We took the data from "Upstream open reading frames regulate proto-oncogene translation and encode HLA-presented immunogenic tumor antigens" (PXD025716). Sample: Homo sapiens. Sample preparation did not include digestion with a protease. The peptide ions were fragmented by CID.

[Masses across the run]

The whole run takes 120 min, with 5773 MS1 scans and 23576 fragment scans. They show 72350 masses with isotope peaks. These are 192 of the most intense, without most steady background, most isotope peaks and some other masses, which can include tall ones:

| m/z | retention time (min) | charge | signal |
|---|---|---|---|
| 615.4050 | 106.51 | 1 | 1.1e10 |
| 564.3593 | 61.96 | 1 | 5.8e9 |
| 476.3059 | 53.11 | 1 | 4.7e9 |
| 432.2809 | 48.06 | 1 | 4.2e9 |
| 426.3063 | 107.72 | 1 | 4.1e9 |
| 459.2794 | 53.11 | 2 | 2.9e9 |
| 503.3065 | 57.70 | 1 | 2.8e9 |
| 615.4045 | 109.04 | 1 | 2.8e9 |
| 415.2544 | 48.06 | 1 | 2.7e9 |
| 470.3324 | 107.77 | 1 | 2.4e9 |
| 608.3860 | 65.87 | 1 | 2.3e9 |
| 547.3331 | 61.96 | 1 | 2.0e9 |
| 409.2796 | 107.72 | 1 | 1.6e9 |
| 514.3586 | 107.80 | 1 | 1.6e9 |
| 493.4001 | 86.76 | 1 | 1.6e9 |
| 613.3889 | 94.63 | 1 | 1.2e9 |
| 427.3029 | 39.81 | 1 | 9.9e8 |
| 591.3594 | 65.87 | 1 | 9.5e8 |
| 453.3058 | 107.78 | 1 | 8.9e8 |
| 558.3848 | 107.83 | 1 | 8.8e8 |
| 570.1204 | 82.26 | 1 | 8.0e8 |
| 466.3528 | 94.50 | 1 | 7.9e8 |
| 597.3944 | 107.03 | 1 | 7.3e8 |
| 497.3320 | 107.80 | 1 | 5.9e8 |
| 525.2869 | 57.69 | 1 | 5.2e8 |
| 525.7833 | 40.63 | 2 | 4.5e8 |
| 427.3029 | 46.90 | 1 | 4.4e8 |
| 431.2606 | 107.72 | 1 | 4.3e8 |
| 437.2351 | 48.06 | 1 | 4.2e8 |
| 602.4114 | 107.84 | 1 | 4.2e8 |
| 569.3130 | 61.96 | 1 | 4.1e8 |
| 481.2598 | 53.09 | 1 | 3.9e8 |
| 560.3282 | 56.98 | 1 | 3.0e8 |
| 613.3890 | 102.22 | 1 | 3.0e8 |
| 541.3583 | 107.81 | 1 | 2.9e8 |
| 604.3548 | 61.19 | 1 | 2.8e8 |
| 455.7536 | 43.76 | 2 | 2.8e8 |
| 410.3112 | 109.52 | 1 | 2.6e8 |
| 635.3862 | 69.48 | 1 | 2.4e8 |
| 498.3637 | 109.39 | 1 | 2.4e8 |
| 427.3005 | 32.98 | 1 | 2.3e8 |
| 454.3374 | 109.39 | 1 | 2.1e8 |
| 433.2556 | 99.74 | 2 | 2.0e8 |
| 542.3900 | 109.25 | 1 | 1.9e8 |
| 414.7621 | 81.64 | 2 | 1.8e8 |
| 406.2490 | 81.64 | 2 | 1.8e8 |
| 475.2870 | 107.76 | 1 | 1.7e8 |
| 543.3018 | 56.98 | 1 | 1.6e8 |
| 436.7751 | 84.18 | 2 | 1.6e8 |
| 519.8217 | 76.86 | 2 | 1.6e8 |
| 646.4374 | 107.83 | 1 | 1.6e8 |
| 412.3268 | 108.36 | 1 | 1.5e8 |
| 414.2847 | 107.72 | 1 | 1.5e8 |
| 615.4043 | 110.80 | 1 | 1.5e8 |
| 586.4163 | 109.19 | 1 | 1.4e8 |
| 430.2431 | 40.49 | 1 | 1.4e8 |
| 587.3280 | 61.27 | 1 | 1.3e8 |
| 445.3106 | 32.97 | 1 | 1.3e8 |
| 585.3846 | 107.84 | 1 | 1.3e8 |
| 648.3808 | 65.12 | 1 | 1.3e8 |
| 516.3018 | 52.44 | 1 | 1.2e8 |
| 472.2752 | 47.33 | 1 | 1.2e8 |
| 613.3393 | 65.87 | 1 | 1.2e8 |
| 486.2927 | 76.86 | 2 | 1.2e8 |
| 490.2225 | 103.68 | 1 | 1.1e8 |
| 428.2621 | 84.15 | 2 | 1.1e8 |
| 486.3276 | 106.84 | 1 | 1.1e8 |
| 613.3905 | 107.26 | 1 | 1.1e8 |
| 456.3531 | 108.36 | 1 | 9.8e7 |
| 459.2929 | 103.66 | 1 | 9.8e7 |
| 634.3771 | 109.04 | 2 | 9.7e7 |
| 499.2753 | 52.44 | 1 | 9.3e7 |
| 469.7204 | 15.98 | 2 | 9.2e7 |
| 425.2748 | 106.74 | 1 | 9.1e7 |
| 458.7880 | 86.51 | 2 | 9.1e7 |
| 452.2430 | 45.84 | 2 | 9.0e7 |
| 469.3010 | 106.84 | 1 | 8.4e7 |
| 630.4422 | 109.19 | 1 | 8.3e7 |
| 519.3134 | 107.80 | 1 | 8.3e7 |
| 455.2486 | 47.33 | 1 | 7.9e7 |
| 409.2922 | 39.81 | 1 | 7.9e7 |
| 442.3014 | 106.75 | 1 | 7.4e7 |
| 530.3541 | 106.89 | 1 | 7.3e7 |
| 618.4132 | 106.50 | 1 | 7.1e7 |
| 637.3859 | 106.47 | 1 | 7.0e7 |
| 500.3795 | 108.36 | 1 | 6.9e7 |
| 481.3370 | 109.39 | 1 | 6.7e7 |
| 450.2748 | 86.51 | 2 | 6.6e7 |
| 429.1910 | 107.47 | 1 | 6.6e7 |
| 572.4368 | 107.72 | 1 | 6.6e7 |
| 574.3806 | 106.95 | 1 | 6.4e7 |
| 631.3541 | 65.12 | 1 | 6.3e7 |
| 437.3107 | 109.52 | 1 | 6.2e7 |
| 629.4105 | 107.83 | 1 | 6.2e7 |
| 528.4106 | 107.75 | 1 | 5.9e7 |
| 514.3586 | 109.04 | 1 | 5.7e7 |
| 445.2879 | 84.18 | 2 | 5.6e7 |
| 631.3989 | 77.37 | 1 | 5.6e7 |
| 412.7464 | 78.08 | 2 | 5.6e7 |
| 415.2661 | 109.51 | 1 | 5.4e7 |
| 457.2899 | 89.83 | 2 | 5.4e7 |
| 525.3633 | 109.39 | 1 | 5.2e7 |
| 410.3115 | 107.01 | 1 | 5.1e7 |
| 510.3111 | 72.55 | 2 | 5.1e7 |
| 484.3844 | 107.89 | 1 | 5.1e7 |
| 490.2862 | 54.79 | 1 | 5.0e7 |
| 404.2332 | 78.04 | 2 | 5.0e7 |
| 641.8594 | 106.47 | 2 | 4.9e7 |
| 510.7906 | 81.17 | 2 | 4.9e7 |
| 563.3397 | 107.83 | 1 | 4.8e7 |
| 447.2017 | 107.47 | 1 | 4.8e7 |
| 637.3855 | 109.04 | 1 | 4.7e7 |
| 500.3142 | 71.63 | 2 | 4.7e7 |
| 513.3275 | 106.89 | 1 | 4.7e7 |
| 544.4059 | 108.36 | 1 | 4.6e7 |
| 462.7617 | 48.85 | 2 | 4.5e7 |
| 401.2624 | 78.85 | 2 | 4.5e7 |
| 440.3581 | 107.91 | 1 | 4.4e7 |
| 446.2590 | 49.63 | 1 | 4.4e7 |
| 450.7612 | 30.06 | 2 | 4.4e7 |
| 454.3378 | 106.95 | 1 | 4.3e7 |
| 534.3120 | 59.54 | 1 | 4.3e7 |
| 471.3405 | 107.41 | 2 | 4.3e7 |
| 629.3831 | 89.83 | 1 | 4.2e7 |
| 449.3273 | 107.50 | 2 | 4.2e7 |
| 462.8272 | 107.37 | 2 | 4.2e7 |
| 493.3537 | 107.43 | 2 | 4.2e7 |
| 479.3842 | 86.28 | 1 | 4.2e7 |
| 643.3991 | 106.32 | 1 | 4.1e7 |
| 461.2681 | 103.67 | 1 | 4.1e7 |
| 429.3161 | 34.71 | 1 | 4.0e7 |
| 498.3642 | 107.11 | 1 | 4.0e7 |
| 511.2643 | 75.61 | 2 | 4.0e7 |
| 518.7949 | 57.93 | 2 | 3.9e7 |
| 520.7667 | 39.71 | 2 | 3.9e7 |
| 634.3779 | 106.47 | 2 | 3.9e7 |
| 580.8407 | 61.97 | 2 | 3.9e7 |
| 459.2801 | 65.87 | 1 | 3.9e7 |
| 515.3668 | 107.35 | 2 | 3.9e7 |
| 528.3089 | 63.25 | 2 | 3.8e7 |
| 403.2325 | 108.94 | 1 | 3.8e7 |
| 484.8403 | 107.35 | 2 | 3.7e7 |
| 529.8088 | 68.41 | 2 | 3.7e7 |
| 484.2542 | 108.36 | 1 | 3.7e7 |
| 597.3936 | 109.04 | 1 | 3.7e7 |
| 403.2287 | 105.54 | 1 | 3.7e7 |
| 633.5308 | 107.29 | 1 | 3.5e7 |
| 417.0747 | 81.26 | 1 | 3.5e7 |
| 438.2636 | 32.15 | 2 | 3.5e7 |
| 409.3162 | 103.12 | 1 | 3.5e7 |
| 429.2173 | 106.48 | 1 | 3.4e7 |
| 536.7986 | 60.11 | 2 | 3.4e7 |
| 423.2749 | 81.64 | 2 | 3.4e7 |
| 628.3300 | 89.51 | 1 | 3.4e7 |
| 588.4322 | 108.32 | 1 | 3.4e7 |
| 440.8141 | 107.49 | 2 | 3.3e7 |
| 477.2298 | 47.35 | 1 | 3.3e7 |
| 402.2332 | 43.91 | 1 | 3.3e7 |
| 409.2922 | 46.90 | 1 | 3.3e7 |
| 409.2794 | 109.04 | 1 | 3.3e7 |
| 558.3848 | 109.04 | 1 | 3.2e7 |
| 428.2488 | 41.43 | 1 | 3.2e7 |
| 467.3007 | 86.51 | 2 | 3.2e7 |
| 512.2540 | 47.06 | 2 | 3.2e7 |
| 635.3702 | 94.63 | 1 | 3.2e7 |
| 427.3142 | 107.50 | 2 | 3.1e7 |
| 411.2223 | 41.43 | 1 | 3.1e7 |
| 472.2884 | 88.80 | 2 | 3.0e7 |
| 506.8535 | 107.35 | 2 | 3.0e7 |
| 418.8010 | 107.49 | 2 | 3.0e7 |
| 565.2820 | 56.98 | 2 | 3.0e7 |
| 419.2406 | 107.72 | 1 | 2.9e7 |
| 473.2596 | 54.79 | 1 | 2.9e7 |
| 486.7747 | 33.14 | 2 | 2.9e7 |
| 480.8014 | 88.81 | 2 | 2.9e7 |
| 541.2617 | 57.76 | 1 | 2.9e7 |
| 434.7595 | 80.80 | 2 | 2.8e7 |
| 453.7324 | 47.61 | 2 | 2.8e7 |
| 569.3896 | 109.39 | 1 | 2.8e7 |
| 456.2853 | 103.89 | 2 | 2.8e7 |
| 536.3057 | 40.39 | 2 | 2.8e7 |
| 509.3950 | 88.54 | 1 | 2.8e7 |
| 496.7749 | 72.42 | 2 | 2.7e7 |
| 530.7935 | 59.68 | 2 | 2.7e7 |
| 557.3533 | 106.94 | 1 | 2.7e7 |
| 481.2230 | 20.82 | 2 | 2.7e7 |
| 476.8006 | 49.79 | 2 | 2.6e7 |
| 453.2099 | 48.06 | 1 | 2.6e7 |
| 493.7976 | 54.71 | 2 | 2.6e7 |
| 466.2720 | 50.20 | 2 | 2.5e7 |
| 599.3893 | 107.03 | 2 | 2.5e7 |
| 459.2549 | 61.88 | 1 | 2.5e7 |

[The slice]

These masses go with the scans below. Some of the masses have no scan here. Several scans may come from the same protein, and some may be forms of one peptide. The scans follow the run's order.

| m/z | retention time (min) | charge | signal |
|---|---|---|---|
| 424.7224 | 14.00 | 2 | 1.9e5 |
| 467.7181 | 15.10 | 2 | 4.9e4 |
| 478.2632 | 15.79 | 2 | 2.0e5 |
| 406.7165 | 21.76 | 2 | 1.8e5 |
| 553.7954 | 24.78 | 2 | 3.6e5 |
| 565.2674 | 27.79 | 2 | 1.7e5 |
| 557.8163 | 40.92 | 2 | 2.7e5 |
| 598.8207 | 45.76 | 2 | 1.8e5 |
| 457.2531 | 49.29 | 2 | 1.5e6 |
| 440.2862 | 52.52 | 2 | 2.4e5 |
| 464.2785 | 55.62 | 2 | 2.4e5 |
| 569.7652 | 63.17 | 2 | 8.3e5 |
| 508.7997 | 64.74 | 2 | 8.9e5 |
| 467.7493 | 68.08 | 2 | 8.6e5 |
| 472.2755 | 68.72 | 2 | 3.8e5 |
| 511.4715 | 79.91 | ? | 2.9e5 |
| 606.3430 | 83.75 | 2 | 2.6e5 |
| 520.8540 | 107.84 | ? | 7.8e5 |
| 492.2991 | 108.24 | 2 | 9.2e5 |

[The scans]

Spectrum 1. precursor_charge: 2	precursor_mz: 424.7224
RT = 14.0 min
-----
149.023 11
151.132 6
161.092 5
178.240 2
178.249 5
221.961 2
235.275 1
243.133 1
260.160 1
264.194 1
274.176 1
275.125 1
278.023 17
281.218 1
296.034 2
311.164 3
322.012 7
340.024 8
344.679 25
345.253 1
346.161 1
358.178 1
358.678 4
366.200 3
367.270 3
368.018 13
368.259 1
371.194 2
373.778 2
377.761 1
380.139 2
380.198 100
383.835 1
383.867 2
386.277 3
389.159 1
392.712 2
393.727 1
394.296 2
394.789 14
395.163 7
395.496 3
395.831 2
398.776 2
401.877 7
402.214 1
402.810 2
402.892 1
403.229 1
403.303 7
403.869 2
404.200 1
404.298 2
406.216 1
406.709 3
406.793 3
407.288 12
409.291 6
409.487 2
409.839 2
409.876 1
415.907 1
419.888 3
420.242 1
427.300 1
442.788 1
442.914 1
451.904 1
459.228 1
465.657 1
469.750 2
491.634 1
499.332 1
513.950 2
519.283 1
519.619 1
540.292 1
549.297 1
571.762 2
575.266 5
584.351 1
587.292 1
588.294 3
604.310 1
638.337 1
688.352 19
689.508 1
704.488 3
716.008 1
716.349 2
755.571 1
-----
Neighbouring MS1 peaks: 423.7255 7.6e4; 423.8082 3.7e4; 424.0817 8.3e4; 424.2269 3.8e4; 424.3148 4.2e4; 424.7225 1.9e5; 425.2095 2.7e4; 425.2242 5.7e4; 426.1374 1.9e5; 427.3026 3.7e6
Sequences that fit:
1. HHSAAALAA (0.90)
Source protein: Hematopoietically-expressed homeobox protein HHEX (HHEX, Q03014)
Peak annotations: 161.092 is y2 | 274.176 is y3 | 275.125 is b2 | 575.266 is b6 | 688.352 is b7 | 344.679 is b7²⁺ | 380.198 is b8²⁺ | 371.194 is b8-H2O²⁺

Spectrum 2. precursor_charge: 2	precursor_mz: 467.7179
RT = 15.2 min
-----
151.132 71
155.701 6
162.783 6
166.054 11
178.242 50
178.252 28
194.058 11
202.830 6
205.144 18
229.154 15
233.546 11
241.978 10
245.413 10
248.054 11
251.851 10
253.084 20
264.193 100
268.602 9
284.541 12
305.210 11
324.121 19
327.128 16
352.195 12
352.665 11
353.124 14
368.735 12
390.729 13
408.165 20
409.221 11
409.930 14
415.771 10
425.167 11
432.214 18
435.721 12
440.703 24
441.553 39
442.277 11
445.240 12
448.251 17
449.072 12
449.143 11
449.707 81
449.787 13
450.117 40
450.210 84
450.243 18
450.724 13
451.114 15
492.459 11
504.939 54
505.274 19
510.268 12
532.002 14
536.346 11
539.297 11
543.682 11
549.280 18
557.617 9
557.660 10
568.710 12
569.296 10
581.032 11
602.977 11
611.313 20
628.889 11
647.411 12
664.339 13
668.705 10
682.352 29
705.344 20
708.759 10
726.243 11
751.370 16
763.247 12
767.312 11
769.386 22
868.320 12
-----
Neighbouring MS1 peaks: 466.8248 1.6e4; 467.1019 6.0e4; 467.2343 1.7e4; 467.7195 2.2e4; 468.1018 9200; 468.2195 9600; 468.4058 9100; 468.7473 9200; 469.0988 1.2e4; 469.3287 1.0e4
Sequences that fit:
1. THISATASM[Oxidation] (0.90)
Source protein: Tuberin (TSC2, P49815)
Peak annotations: 166.054 is y1 | 253.084 is y2 | 324.121 is y3 | 425.167 is y4 | 352.195 is b3 | 510.268 is b5 | 611.313 is b6 | 682.352 is b7 | 769.386 is b8 | 664.339 is b7-H2O | 751.370 is b8-H2O | 435.721 is precursor-CH4SO²⁺

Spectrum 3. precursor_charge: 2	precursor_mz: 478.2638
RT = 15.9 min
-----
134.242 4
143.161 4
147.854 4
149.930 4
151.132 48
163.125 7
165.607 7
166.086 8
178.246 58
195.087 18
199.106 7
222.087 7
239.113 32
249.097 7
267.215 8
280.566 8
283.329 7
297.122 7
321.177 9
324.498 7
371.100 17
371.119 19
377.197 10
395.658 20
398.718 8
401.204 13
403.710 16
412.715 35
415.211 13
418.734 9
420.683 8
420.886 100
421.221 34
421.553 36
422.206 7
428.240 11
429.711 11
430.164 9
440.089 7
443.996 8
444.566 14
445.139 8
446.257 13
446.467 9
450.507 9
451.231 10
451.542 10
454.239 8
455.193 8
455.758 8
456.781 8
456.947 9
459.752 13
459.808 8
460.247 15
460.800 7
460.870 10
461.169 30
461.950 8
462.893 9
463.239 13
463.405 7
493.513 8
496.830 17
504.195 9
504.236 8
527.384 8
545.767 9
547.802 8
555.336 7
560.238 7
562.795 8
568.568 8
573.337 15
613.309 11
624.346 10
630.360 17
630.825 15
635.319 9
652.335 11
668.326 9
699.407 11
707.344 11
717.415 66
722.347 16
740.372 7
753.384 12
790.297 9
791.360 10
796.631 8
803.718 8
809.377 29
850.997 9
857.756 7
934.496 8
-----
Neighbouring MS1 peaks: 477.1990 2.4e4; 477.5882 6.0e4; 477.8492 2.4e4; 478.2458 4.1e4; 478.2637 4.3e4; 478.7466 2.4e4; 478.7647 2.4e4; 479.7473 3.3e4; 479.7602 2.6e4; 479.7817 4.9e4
Sequences that fit:
1. THSKAVEAL (0.99)
Source protein: Disks large homolog 1 (DLG1, Q12959)
Peak annotations: 717.415 is y7 | 239.113 is b2 | 454.239 is b4 | 624.346 is b6 | 753.384 is b7 | 377.197 is b7²⁺ | 412.715 is b8²⁺ | 699.407 is y7-H2O | 418.734 is y8-H2O²⁺ | 403.710 is b8-H2O²⁺

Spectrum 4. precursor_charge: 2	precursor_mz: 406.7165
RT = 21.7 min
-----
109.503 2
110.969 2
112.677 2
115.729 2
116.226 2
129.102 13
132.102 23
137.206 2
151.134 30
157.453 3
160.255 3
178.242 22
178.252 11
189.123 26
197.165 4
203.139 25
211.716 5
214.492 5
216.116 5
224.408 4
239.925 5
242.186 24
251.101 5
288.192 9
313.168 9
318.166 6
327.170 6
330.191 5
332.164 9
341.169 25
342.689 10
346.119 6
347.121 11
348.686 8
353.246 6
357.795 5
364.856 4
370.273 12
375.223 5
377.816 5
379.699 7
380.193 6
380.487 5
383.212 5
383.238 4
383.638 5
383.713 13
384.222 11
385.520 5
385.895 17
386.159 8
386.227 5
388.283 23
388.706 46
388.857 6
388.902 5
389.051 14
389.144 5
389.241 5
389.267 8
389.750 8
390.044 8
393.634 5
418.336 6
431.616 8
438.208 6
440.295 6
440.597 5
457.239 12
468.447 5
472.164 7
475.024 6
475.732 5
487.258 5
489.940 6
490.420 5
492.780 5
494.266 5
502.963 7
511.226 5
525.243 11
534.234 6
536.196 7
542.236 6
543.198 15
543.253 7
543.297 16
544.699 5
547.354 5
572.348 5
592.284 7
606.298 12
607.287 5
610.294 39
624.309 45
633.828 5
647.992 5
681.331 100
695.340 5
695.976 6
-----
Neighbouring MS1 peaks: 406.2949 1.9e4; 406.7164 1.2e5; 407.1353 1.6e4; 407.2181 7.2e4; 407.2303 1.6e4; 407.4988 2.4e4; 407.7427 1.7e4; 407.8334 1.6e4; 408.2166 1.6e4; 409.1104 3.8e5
Sequences that fit:
1. THQASVGL (0.98)
Source protein: Calcium-regulated heat-stable protein 1 (CARHSP1, Q9Y2V2)
Peak annotations: 132.102 is y1 | 189.123 is y2 | 288.192 is y3 | 375.223 is y4 | 438.208 is b4 | 525.243 is b5 | 624.309 is b6 | 681.331 is b7 | 341.169 is b7²⁺ | 606.298 is b6-H2O | 607.287 is b6-NH3 | 332.164 is b7-H2O²⁺

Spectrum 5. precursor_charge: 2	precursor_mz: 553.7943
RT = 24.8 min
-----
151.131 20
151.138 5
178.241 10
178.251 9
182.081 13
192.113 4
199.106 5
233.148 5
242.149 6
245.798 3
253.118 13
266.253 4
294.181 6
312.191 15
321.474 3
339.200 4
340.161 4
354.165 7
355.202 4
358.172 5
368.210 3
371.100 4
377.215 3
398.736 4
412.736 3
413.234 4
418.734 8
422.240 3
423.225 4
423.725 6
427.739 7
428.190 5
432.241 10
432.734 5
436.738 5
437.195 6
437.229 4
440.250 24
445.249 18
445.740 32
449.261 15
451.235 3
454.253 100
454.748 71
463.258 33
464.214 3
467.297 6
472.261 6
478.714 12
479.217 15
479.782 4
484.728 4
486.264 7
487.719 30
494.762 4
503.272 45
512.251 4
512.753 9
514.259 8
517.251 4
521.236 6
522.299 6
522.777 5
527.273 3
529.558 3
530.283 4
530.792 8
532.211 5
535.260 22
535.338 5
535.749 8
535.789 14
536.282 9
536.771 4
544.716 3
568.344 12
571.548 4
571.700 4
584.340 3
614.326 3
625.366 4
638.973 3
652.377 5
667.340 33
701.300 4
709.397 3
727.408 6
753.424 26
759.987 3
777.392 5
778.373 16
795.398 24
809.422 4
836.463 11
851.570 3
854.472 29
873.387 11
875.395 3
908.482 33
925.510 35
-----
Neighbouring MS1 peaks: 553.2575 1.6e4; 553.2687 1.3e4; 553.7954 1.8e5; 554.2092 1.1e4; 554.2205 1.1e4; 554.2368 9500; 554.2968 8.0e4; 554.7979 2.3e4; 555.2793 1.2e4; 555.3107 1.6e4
Sequences that fit:
1. TPLQKGQTAY (0.99)
Source protein: Zinc finger MYM-type protein 3 (ZMYM3, Q14202)
Peak annotations: 182.081 is y1 | 253.118 is y2 | 354.165 is y3 | 667.340 is y6 | 795.398 is y7 | 908.482 is y8 | 454.748 is y8²⁺ | 503.272 is y9²⁺ | 199.106 is b2 | 312.191 is b3 | 440.250 is b4 | 568.344 is b5 | 625.366 is b6 | 753.424 is b7 | 377.215 is b7²⁺ | 854.472 is b8 | 427.739 is b8²⁺ | 925.510 is b9 | 463.258 is b9²⁺ | 464.214 is y4-H2O | 521.236 is y5-H2O | 777.392 is y7-H2O | 778.373 is y7-NH3 | 445.740 is y8-H2O²⁺ | 494.762 is y9-NH3²⁺ | 294.181 is b3-H2O | 422.240 is b4-H2O | 423.225 is b4-NH3 | 368.210 is b7-H2O²⁺ | 836.463 is b8-H2O | 418.734 is b8-H2O²⁺ | 454.253 is b9-H2O²⁺ | 242.149 is int. LQ | 339.200 is int. PLQ | 358.172 is int. GQTA | 467.297 is int. PLQK | 652.377 is int. PLQKGQ

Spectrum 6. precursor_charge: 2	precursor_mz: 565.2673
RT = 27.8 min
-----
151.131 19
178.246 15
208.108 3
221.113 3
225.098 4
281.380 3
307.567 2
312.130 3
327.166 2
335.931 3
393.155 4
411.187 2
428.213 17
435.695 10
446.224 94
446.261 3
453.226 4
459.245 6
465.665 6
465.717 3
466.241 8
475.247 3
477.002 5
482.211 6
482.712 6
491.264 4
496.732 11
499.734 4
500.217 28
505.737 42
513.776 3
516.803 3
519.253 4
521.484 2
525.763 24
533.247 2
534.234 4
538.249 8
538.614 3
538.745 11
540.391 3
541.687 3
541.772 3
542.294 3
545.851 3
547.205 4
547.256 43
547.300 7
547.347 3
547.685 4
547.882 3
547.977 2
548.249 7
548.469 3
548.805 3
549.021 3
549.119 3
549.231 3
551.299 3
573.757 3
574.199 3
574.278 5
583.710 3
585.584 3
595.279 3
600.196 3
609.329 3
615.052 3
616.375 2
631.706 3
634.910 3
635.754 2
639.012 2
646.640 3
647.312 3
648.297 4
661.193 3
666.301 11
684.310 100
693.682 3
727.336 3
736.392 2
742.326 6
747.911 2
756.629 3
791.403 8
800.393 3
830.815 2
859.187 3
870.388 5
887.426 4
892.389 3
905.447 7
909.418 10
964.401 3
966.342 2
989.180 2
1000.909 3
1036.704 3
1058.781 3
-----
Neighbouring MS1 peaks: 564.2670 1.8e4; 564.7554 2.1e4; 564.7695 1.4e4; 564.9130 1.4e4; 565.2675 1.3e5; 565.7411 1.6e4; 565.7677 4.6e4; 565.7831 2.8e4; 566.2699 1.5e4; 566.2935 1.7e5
Sequences that fit:
1. SHSPFQPQTT (0.99)
Source protein: Arf-GAP domain and FG repeat-containing protein 1 (AGFG1, P52594)
Peak annotations: 221.113 is y2 | 446.224 is y4 | 574.278 is y5 | 225.098 is b2 | 312.130 is b3 | 684.310 is b6 | 909.418 is b8 | 505.737 is b9²⁺ | 428.213 is y4-H2O | 800.393 is y7-H2O | 887.426 is y8-H2O | 666.301 is b6-H2O | 892.389 is b8-NH3 | 496.732 is b9-H2O²⁺ | 327.166 is int. PQT

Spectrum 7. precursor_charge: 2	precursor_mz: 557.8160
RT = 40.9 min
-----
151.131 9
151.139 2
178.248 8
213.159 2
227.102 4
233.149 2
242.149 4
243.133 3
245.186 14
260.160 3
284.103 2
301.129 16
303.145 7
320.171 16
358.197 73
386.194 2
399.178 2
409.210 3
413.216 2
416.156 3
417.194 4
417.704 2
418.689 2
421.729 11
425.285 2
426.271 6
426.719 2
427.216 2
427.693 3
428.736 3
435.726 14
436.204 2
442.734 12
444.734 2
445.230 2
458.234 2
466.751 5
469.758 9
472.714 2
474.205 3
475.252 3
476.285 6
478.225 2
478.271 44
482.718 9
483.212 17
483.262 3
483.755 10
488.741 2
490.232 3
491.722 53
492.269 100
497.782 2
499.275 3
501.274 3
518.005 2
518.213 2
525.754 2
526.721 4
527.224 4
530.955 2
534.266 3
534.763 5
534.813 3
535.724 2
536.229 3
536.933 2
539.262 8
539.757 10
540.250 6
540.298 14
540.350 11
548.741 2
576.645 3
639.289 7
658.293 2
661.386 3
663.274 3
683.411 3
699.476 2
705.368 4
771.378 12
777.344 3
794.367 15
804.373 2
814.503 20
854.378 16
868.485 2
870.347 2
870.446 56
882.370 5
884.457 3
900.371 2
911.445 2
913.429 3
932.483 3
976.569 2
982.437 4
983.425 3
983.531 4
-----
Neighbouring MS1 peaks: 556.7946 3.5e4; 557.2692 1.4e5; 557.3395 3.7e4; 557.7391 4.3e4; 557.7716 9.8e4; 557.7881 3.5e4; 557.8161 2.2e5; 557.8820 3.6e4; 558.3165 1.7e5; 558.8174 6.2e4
Sequences that fit:
1. YHDKNIVLL (0.99)
Source protein: Methylcytosine dioxygenase TET2 (TET2, Q6N021)
Peak annotations: 245.186 is y2 | 699.476 is y6 | 814.503 is y7 | 476.285 is y8²⁺ | 301.129 is b2 | 416.156 is b3 | 658.293 is b5 | 771.378 is b6 | 386.194 is b6²⁺ | 870.446 is b7 | 435.726 is b7²⁺ | 983.531 is b8 | 492.269 is b8²⁺ | 527.224 is b4-NH3 | 426.719 is b7-H2O²⁺ | 427.216 is b7-NH3²⁺ | 483.262 is b8-H2O²⁺ | 483.755 is b8-NH3²⁺
Apparently also in the isolation window: YRFGDSQQL (2+, m/z 557.27): 260.160 is y2 | 320.171 is b2 | 475.252 is y4 | 639.289 is b5 | 794.367 is y7 | 854.378 is b7 | 982.437 is b8

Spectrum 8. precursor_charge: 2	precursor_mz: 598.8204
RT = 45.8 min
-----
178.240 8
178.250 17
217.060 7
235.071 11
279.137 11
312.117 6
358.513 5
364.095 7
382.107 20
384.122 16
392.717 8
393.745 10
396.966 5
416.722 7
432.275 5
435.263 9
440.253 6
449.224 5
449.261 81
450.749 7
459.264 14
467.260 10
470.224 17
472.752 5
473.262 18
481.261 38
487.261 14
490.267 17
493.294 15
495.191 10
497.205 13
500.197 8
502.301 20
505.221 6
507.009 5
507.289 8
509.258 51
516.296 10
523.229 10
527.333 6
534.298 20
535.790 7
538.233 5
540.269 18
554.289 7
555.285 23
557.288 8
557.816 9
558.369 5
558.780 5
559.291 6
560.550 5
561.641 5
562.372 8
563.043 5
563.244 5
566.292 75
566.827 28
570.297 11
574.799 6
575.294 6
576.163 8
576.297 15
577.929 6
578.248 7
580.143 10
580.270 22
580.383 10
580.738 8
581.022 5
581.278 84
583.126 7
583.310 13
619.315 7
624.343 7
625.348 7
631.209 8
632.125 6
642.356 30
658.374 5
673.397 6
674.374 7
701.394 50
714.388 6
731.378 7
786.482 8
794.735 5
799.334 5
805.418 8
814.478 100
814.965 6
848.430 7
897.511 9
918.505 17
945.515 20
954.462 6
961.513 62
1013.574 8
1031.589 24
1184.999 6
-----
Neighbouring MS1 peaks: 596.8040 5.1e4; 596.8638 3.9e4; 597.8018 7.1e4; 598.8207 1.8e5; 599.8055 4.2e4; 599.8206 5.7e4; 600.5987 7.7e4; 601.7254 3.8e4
Sequences that fit:
1. ERIKDYLLM[Oxidation] (0.90)
Source protein: 26S proteasome regulatory subunit 4 (PSMC1, P62191)
Peak annotations: 279.137 is y2 | 555.285 is y4 | 534.298 is y8²⁺ | 527.333 is b4 | 642.356 is b5 | 805.418 is b6 | 918.505 is b7 | 1031.589 is b8 | 516.296 is b8²⁺ | 502.301 is y8-CH4SO²⁺ | 624.343 is b5-H2O | 450.749 is b7-H2O²⁺ | 1013.574 is b8-H2O | 507.289 is b8-H2O²⁺

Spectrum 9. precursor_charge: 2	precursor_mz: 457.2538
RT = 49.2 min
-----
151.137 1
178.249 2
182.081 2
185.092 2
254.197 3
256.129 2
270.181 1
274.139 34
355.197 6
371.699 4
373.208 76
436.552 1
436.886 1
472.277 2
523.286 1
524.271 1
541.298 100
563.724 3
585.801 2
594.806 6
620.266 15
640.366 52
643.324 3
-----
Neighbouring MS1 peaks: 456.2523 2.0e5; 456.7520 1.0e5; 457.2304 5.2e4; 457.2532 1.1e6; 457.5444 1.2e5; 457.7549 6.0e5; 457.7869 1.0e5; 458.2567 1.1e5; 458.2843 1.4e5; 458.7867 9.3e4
Sequences that fit:
1. AQIEVVPSA (0.70)
2. ATPATVVPTG (0.10)
3. QELGLVPSA (0.10)
Different peptides fit this precursor.
Source protein: Large ribosomal subunit protein uL11 (RPL12, P30050), if the peptide is right
Peak annotations (first sequence): 274.139 is y3 | 373.208 is y4 | 472.277 is y5 | 541.298 is b5 | 640.366 is b6 | 256.129 is y3-H2O | 355.197 is y4-H2O | 523.286 is b5-H2O | 524.271 is b5-NH3 | 185.092 is int. PS

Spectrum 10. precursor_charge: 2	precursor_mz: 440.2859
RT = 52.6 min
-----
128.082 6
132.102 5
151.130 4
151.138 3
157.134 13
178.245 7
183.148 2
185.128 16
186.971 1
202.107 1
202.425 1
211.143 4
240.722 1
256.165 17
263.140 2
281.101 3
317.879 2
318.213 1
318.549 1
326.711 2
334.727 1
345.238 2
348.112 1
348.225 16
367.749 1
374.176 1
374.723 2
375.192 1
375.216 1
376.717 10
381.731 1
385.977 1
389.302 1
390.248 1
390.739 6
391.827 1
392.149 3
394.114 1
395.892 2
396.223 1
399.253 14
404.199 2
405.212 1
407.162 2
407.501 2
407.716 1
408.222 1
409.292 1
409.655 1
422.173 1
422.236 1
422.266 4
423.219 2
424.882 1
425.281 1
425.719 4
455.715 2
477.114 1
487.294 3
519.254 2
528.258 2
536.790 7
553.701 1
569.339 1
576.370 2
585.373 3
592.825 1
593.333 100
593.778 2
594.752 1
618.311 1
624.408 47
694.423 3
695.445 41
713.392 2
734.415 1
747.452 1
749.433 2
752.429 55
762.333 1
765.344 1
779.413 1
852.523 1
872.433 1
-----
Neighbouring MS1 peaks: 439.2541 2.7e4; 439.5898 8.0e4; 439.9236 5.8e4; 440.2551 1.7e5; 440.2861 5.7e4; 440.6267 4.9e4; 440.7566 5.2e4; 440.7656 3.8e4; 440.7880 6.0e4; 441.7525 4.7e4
Sequences that fit:
1. ALAPKIGPL (0.90)
Source protein: Large ribosomal subunit protein uL11 (RPL12, P30050)
Peak annotations: 132.102 is y1 | 624.408 is y6 | 695.445 is y7 | 348.225 is y7²⁺ | 185.128 is b2 | 256.165 is b3 | 211.143 is y2-H2O | 157.134 is a2

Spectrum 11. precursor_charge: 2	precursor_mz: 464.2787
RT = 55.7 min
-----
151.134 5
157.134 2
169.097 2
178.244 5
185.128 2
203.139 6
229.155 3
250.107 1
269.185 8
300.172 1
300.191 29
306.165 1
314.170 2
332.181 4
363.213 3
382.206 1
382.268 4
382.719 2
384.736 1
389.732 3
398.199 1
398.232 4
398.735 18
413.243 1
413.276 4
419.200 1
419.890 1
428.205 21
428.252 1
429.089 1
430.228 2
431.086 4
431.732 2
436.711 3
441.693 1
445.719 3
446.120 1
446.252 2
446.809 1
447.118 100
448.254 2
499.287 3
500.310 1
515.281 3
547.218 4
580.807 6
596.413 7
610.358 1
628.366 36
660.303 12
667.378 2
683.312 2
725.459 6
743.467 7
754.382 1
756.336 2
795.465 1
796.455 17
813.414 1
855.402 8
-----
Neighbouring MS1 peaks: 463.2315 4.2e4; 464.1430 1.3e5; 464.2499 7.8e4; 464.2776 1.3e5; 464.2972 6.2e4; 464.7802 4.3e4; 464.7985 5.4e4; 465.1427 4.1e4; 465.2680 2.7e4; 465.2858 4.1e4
Sequences that fit:
1. TTKPSLPAI (0.98)
Source protein: Lysophosphatidic acid receptor 4 (LPAR4, Q99677)
Peak annotations: 203.139 is y2 | 300.191 is y3 | 413.276 is y4 | 500.310 is y5 | 725.459 is y7 | 428.252 is b4 | 515.281 is b5 | 628.366 is b6 | 363.213 is b7²⁺ | 796.455 is b8 | 398.735 is b8²⁺ | 185.128 is y2-H2O | 314.170 is b3-NH3 | 610.358 is b6-H2O

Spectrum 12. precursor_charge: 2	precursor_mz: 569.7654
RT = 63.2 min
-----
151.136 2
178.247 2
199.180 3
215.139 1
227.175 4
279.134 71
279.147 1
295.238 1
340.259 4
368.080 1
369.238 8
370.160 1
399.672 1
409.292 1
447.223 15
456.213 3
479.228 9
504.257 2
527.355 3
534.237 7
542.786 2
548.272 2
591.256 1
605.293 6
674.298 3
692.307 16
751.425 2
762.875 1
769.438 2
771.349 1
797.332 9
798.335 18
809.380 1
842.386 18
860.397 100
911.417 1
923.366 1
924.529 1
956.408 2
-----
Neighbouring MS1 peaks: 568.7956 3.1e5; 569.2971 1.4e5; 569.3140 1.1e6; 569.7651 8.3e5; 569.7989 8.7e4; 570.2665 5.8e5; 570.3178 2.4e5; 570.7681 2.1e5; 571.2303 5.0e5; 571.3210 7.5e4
Sequences that fit:
1. MPTGFGTPAPY (0.99)
Source protein: Arf-GAP domain and FG repeat-containing protein 1 (AGFG1, P52594)
Peak annotations: 279.134 is y2 | 447.223 is y4 | 548.272 is y5 | 605.293 is y6 | 809.380 is y8 | 534.237 is b5 | 591.256 is b6 | 692.307 is b7 | 860.397 is b9 | 674.298 is b7-H2O | 771.349 is b8-H2O | 842.386 is b9-H2O

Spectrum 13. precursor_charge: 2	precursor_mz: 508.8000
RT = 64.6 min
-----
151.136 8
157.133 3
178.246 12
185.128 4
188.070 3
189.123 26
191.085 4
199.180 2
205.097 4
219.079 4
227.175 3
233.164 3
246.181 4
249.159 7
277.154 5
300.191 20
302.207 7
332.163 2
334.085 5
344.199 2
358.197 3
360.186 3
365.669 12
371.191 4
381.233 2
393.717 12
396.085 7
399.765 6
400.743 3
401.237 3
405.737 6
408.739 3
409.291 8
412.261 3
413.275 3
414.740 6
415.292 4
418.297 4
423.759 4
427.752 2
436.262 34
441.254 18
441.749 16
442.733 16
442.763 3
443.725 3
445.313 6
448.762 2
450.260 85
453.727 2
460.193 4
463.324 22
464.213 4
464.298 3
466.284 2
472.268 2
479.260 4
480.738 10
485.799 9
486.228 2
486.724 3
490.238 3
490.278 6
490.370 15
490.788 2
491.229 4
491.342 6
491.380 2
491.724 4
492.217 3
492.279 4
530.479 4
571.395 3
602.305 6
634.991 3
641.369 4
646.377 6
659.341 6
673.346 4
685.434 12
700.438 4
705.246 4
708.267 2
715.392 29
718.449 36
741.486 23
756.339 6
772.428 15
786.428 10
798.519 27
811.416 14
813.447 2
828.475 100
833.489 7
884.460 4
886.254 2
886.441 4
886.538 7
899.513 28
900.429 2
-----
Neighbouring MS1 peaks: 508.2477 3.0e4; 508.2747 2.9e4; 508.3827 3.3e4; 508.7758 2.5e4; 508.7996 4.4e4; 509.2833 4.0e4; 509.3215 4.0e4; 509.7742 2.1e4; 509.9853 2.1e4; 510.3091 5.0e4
Sequences that fit:
1. SMLNRILAV (0.99)
Source protein: Zinc finger MYM-type protein 3 (ZMYM3, Q14202)
Peak annotations: 189.123 is y2 | 302.207 is y3 | 415.292 is y4 | 571.395 is y5 | 685.434 is y6 | 798.519 is y7 | 399.765 is y7²⁺ | 219.079 is b2 | 332.163 is b3 | 602.305 is b5 | 715.392 is b6 | 358.197 is b6²⁺ | 828.475 is b7 | 414.740 is b7²⁺ | 899.513 is b8 | 450.260 is b8²⁺ | 405.737 is b7-H2O²⁺ | 441.254 is b8-H2O²⁺ | 441.749 is b8-NH3²⁺ | 191.085 is a2 | 157.133 is int. LA-CO | 185.128 is int. LA | 199.180 is int. IL-CO | 227.175 is int. IL
Apparently also in the isolation window: YLSKIIPAL (2+, m/z 509.32): 277.154 is b2 | 300.191 is y3 | 413.275 is y4 | 492.279 is b4 | 718.449 is b6 | 741.486 is y7 | 886.538 is b8

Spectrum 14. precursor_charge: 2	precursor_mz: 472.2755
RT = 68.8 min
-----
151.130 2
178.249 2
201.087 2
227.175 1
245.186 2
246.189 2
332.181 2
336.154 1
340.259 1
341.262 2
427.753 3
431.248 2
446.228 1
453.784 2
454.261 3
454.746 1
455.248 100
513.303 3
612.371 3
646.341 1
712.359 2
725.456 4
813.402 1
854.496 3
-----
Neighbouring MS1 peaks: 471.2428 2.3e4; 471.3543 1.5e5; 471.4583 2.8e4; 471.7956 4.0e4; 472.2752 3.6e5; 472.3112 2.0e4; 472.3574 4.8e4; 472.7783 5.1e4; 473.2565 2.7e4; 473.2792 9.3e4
Sequences that fit:
1. ALISQVLEA (0.70)
2. AKLAEVLEA (0.15)
Different peptides fit this precursor.
Source protein: COP9 signalosome complex subunit 7b (COPS7B, Q9H9Q2), if the peptide is right
Peak annotations (first sequence): 332.181 is y3 | 431.248 is y4 | 646.341 is y6 | 513.303 is b5 | 612.371 is b6 | 725.456 is b7 | 854.496 is b8 | 201.087 is y2-H2O

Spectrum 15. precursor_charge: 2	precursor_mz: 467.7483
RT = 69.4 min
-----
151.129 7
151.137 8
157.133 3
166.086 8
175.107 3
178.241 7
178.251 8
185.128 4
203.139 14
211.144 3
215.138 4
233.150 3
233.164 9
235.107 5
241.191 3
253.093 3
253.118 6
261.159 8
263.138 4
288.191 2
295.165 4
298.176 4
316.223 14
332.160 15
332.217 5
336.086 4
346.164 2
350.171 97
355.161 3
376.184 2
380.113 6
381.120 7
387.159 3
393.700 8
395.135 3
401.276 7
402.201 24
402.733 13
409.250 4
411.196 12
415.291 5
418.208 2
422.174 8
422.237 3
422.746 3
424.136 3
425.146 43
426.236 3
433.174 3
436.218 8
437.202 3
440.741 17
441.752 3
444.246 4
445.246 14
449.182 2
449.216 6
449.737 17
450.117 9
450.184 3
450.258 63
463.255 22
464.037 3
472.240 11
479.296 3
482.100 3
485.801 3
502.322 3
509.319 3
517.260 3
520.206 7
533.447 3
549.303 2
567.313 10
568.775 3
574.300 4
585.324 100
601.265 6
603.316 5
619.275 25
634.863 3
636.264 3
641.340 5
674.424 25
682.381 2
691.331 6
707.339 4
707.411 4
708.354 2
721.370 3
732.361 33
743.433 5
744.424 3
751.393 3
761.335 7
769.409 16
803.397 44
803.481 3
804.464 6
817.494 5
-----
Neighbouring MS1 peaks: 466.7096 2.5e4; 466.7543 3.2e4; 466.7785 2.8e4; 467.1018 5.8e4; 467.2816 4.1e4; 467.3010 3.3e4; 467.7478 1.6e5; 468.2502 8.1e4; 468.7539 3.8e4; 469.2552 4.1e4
Sequences that fit:
1. SPTSVLPSF (0.95)
Source protein: Tuberin (TSC2, P49815)
Peak annotations: 166.086 is y1 | 253.118 is y2 | 350.171 is y3 | 463.255 is y4 | 472.240 is b5 | 585.324 is b6 | 682.381 is b7 | 769.409 is b8 | 235.107 is y2-H2O | 332.160 is y3-H2O | 445.246 is y4-H2O | 355.161 is b4-H2O | 567.313 is b6-H2O | 751.393 is b8-H2O | 444.246 is a5 | 298.176 is int. LPS
Apparently also in the isolation window: GVM[Oxidation]ESVIAL (2+, m/z 467.75): 203.139 is y2 | 316.223 is y3 | 415.291 is y4 | 433.174 is b4 | 502.322 is y5 | 520.206 is b5 | 619.275 is b6 | 732.361 is b7 | 803.397 is b8

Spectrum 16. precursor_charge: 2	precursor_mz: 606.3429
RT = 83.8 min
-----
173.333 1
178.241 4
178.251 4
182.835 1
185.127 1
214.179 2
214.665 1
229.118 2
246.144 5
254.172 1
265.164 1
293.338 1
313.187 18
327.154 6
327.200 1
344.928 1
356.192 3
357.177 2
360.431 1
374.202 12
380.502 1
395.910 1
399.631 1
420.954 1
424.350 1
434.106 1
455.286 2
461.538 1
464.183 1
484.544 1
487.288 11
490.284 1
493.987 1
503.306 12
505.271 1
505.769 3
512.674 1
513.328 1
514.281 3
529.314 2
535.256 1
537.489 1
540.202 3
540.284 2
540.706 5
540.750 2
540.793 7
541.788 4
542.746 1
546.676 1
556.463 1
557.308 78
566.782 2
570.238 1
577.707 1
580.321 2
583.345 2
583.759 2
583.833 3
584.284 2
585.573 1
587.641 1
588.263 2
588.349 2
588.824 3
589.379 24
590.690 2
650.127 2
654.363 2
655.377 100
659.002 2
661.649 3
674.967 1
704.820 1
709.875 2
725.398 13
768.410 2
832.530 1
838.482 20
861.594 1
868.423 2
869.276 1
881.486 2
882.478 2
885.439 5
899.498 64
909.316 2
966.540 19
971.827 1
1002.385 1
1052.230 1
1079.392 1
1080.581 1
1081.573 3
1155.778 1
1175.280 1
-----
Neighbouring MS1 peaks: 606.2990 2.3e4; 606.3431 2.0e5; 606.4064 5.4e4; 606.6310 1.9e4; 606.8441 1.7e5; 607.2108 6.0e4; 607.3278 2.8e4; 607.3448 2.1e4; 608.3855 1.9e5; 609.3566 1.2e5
Sequences that fit:
1. ALQPFPALQNI (0.99)
Source protein: TBC1 domain family member 2A (TBC1D2, Q9BYX2)
Peak annotations: 246.144 is y2 | 374.202 is y3 | 487.288 is y4 | 655.377 is y6 | 899.498 is y8 | 185.127 is b2 | 313.187 is b3 | 557.308 is b5 | 654.363 is b6 | 725.398 is b7 | 838.482 is b8 | 966.540 is b9 | 1080.581 is b10 | 229.118 is y2-NH3 | 356.192 is y3-H2O | 357.177 is y3-NH3 | 882.478 is y8-NH3 | 540.284 is b5-NH3 | 529.314 is a5

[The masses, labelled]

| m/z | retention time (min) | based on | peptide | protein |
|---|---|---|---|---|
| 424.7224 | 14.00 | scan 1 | HHSAAALAA | HHEX |
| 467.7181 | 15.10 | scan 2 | THISATASM[Oxidation] | TSC2 |
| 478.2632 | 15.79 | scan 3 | THSKAVEAL | DLG1 |
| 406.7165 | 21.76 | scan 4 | THQASVGL | CARHSP1 |
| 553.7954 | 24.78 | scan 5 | TPLQKGQTAY | ZMYM3 |
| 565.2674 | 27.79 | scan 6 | SHSPFQPQTT | AGFG1 |
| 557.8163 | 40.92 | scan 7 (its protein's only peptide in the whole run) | YHDKNIVLL | TET2 (rests on one peptide) |
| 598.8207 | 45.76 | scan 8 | ERIKDYLLM[Oxidation] | PSMC1 |
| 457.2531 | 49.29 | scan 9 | AQIEVVPSA (uncertain) | RPL12, if the peptide is right |
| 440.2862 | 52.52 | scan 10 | ALAPKIGPL | RPL12 |
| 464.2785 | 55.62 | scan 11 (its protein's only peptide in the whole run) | TTKPSLPAI | LPAR4 (rests on one peptide) |
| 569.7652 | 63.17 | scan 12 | MPTGFGTPAPY | AGFG1 |
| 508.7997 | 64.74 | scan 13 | SMLNRILAV | ZMYM3 |
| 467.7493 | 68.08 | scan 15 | SPTSVLPSF | TSC2 |
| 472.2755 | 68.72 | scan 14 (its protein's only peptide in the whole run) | ALISQVLEA (uncertain) | COPS7B, if the peptide is right (rests on one peptide) |
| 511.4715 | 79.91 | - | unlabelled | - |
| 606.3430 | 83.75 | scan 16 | ALQPFPALQNI | TBC1D2 |
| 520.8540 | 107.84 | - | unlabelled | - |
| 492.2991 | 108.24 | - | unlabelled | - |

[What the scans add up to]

- Scans 2 and 15: 2 peptides of Tuberin (TSC2, P49815). These scans cover residues 315-323 and 831-839 of its 1807 residues.
- Scans 5 and 13: 2 peptides of Zinc finger MYM-type protein 3 (ZMYM3, Q14202). These scans cover residues 316-325 and 1346-1354 of its 1370 residues.
- Scans 6 and 12: 2 peptides of Arf-GAP domain and FG repeat-containing protein 1 (AGFG1, P52594). These scans cover residues 262-271 and 470-480 of its 562 residues.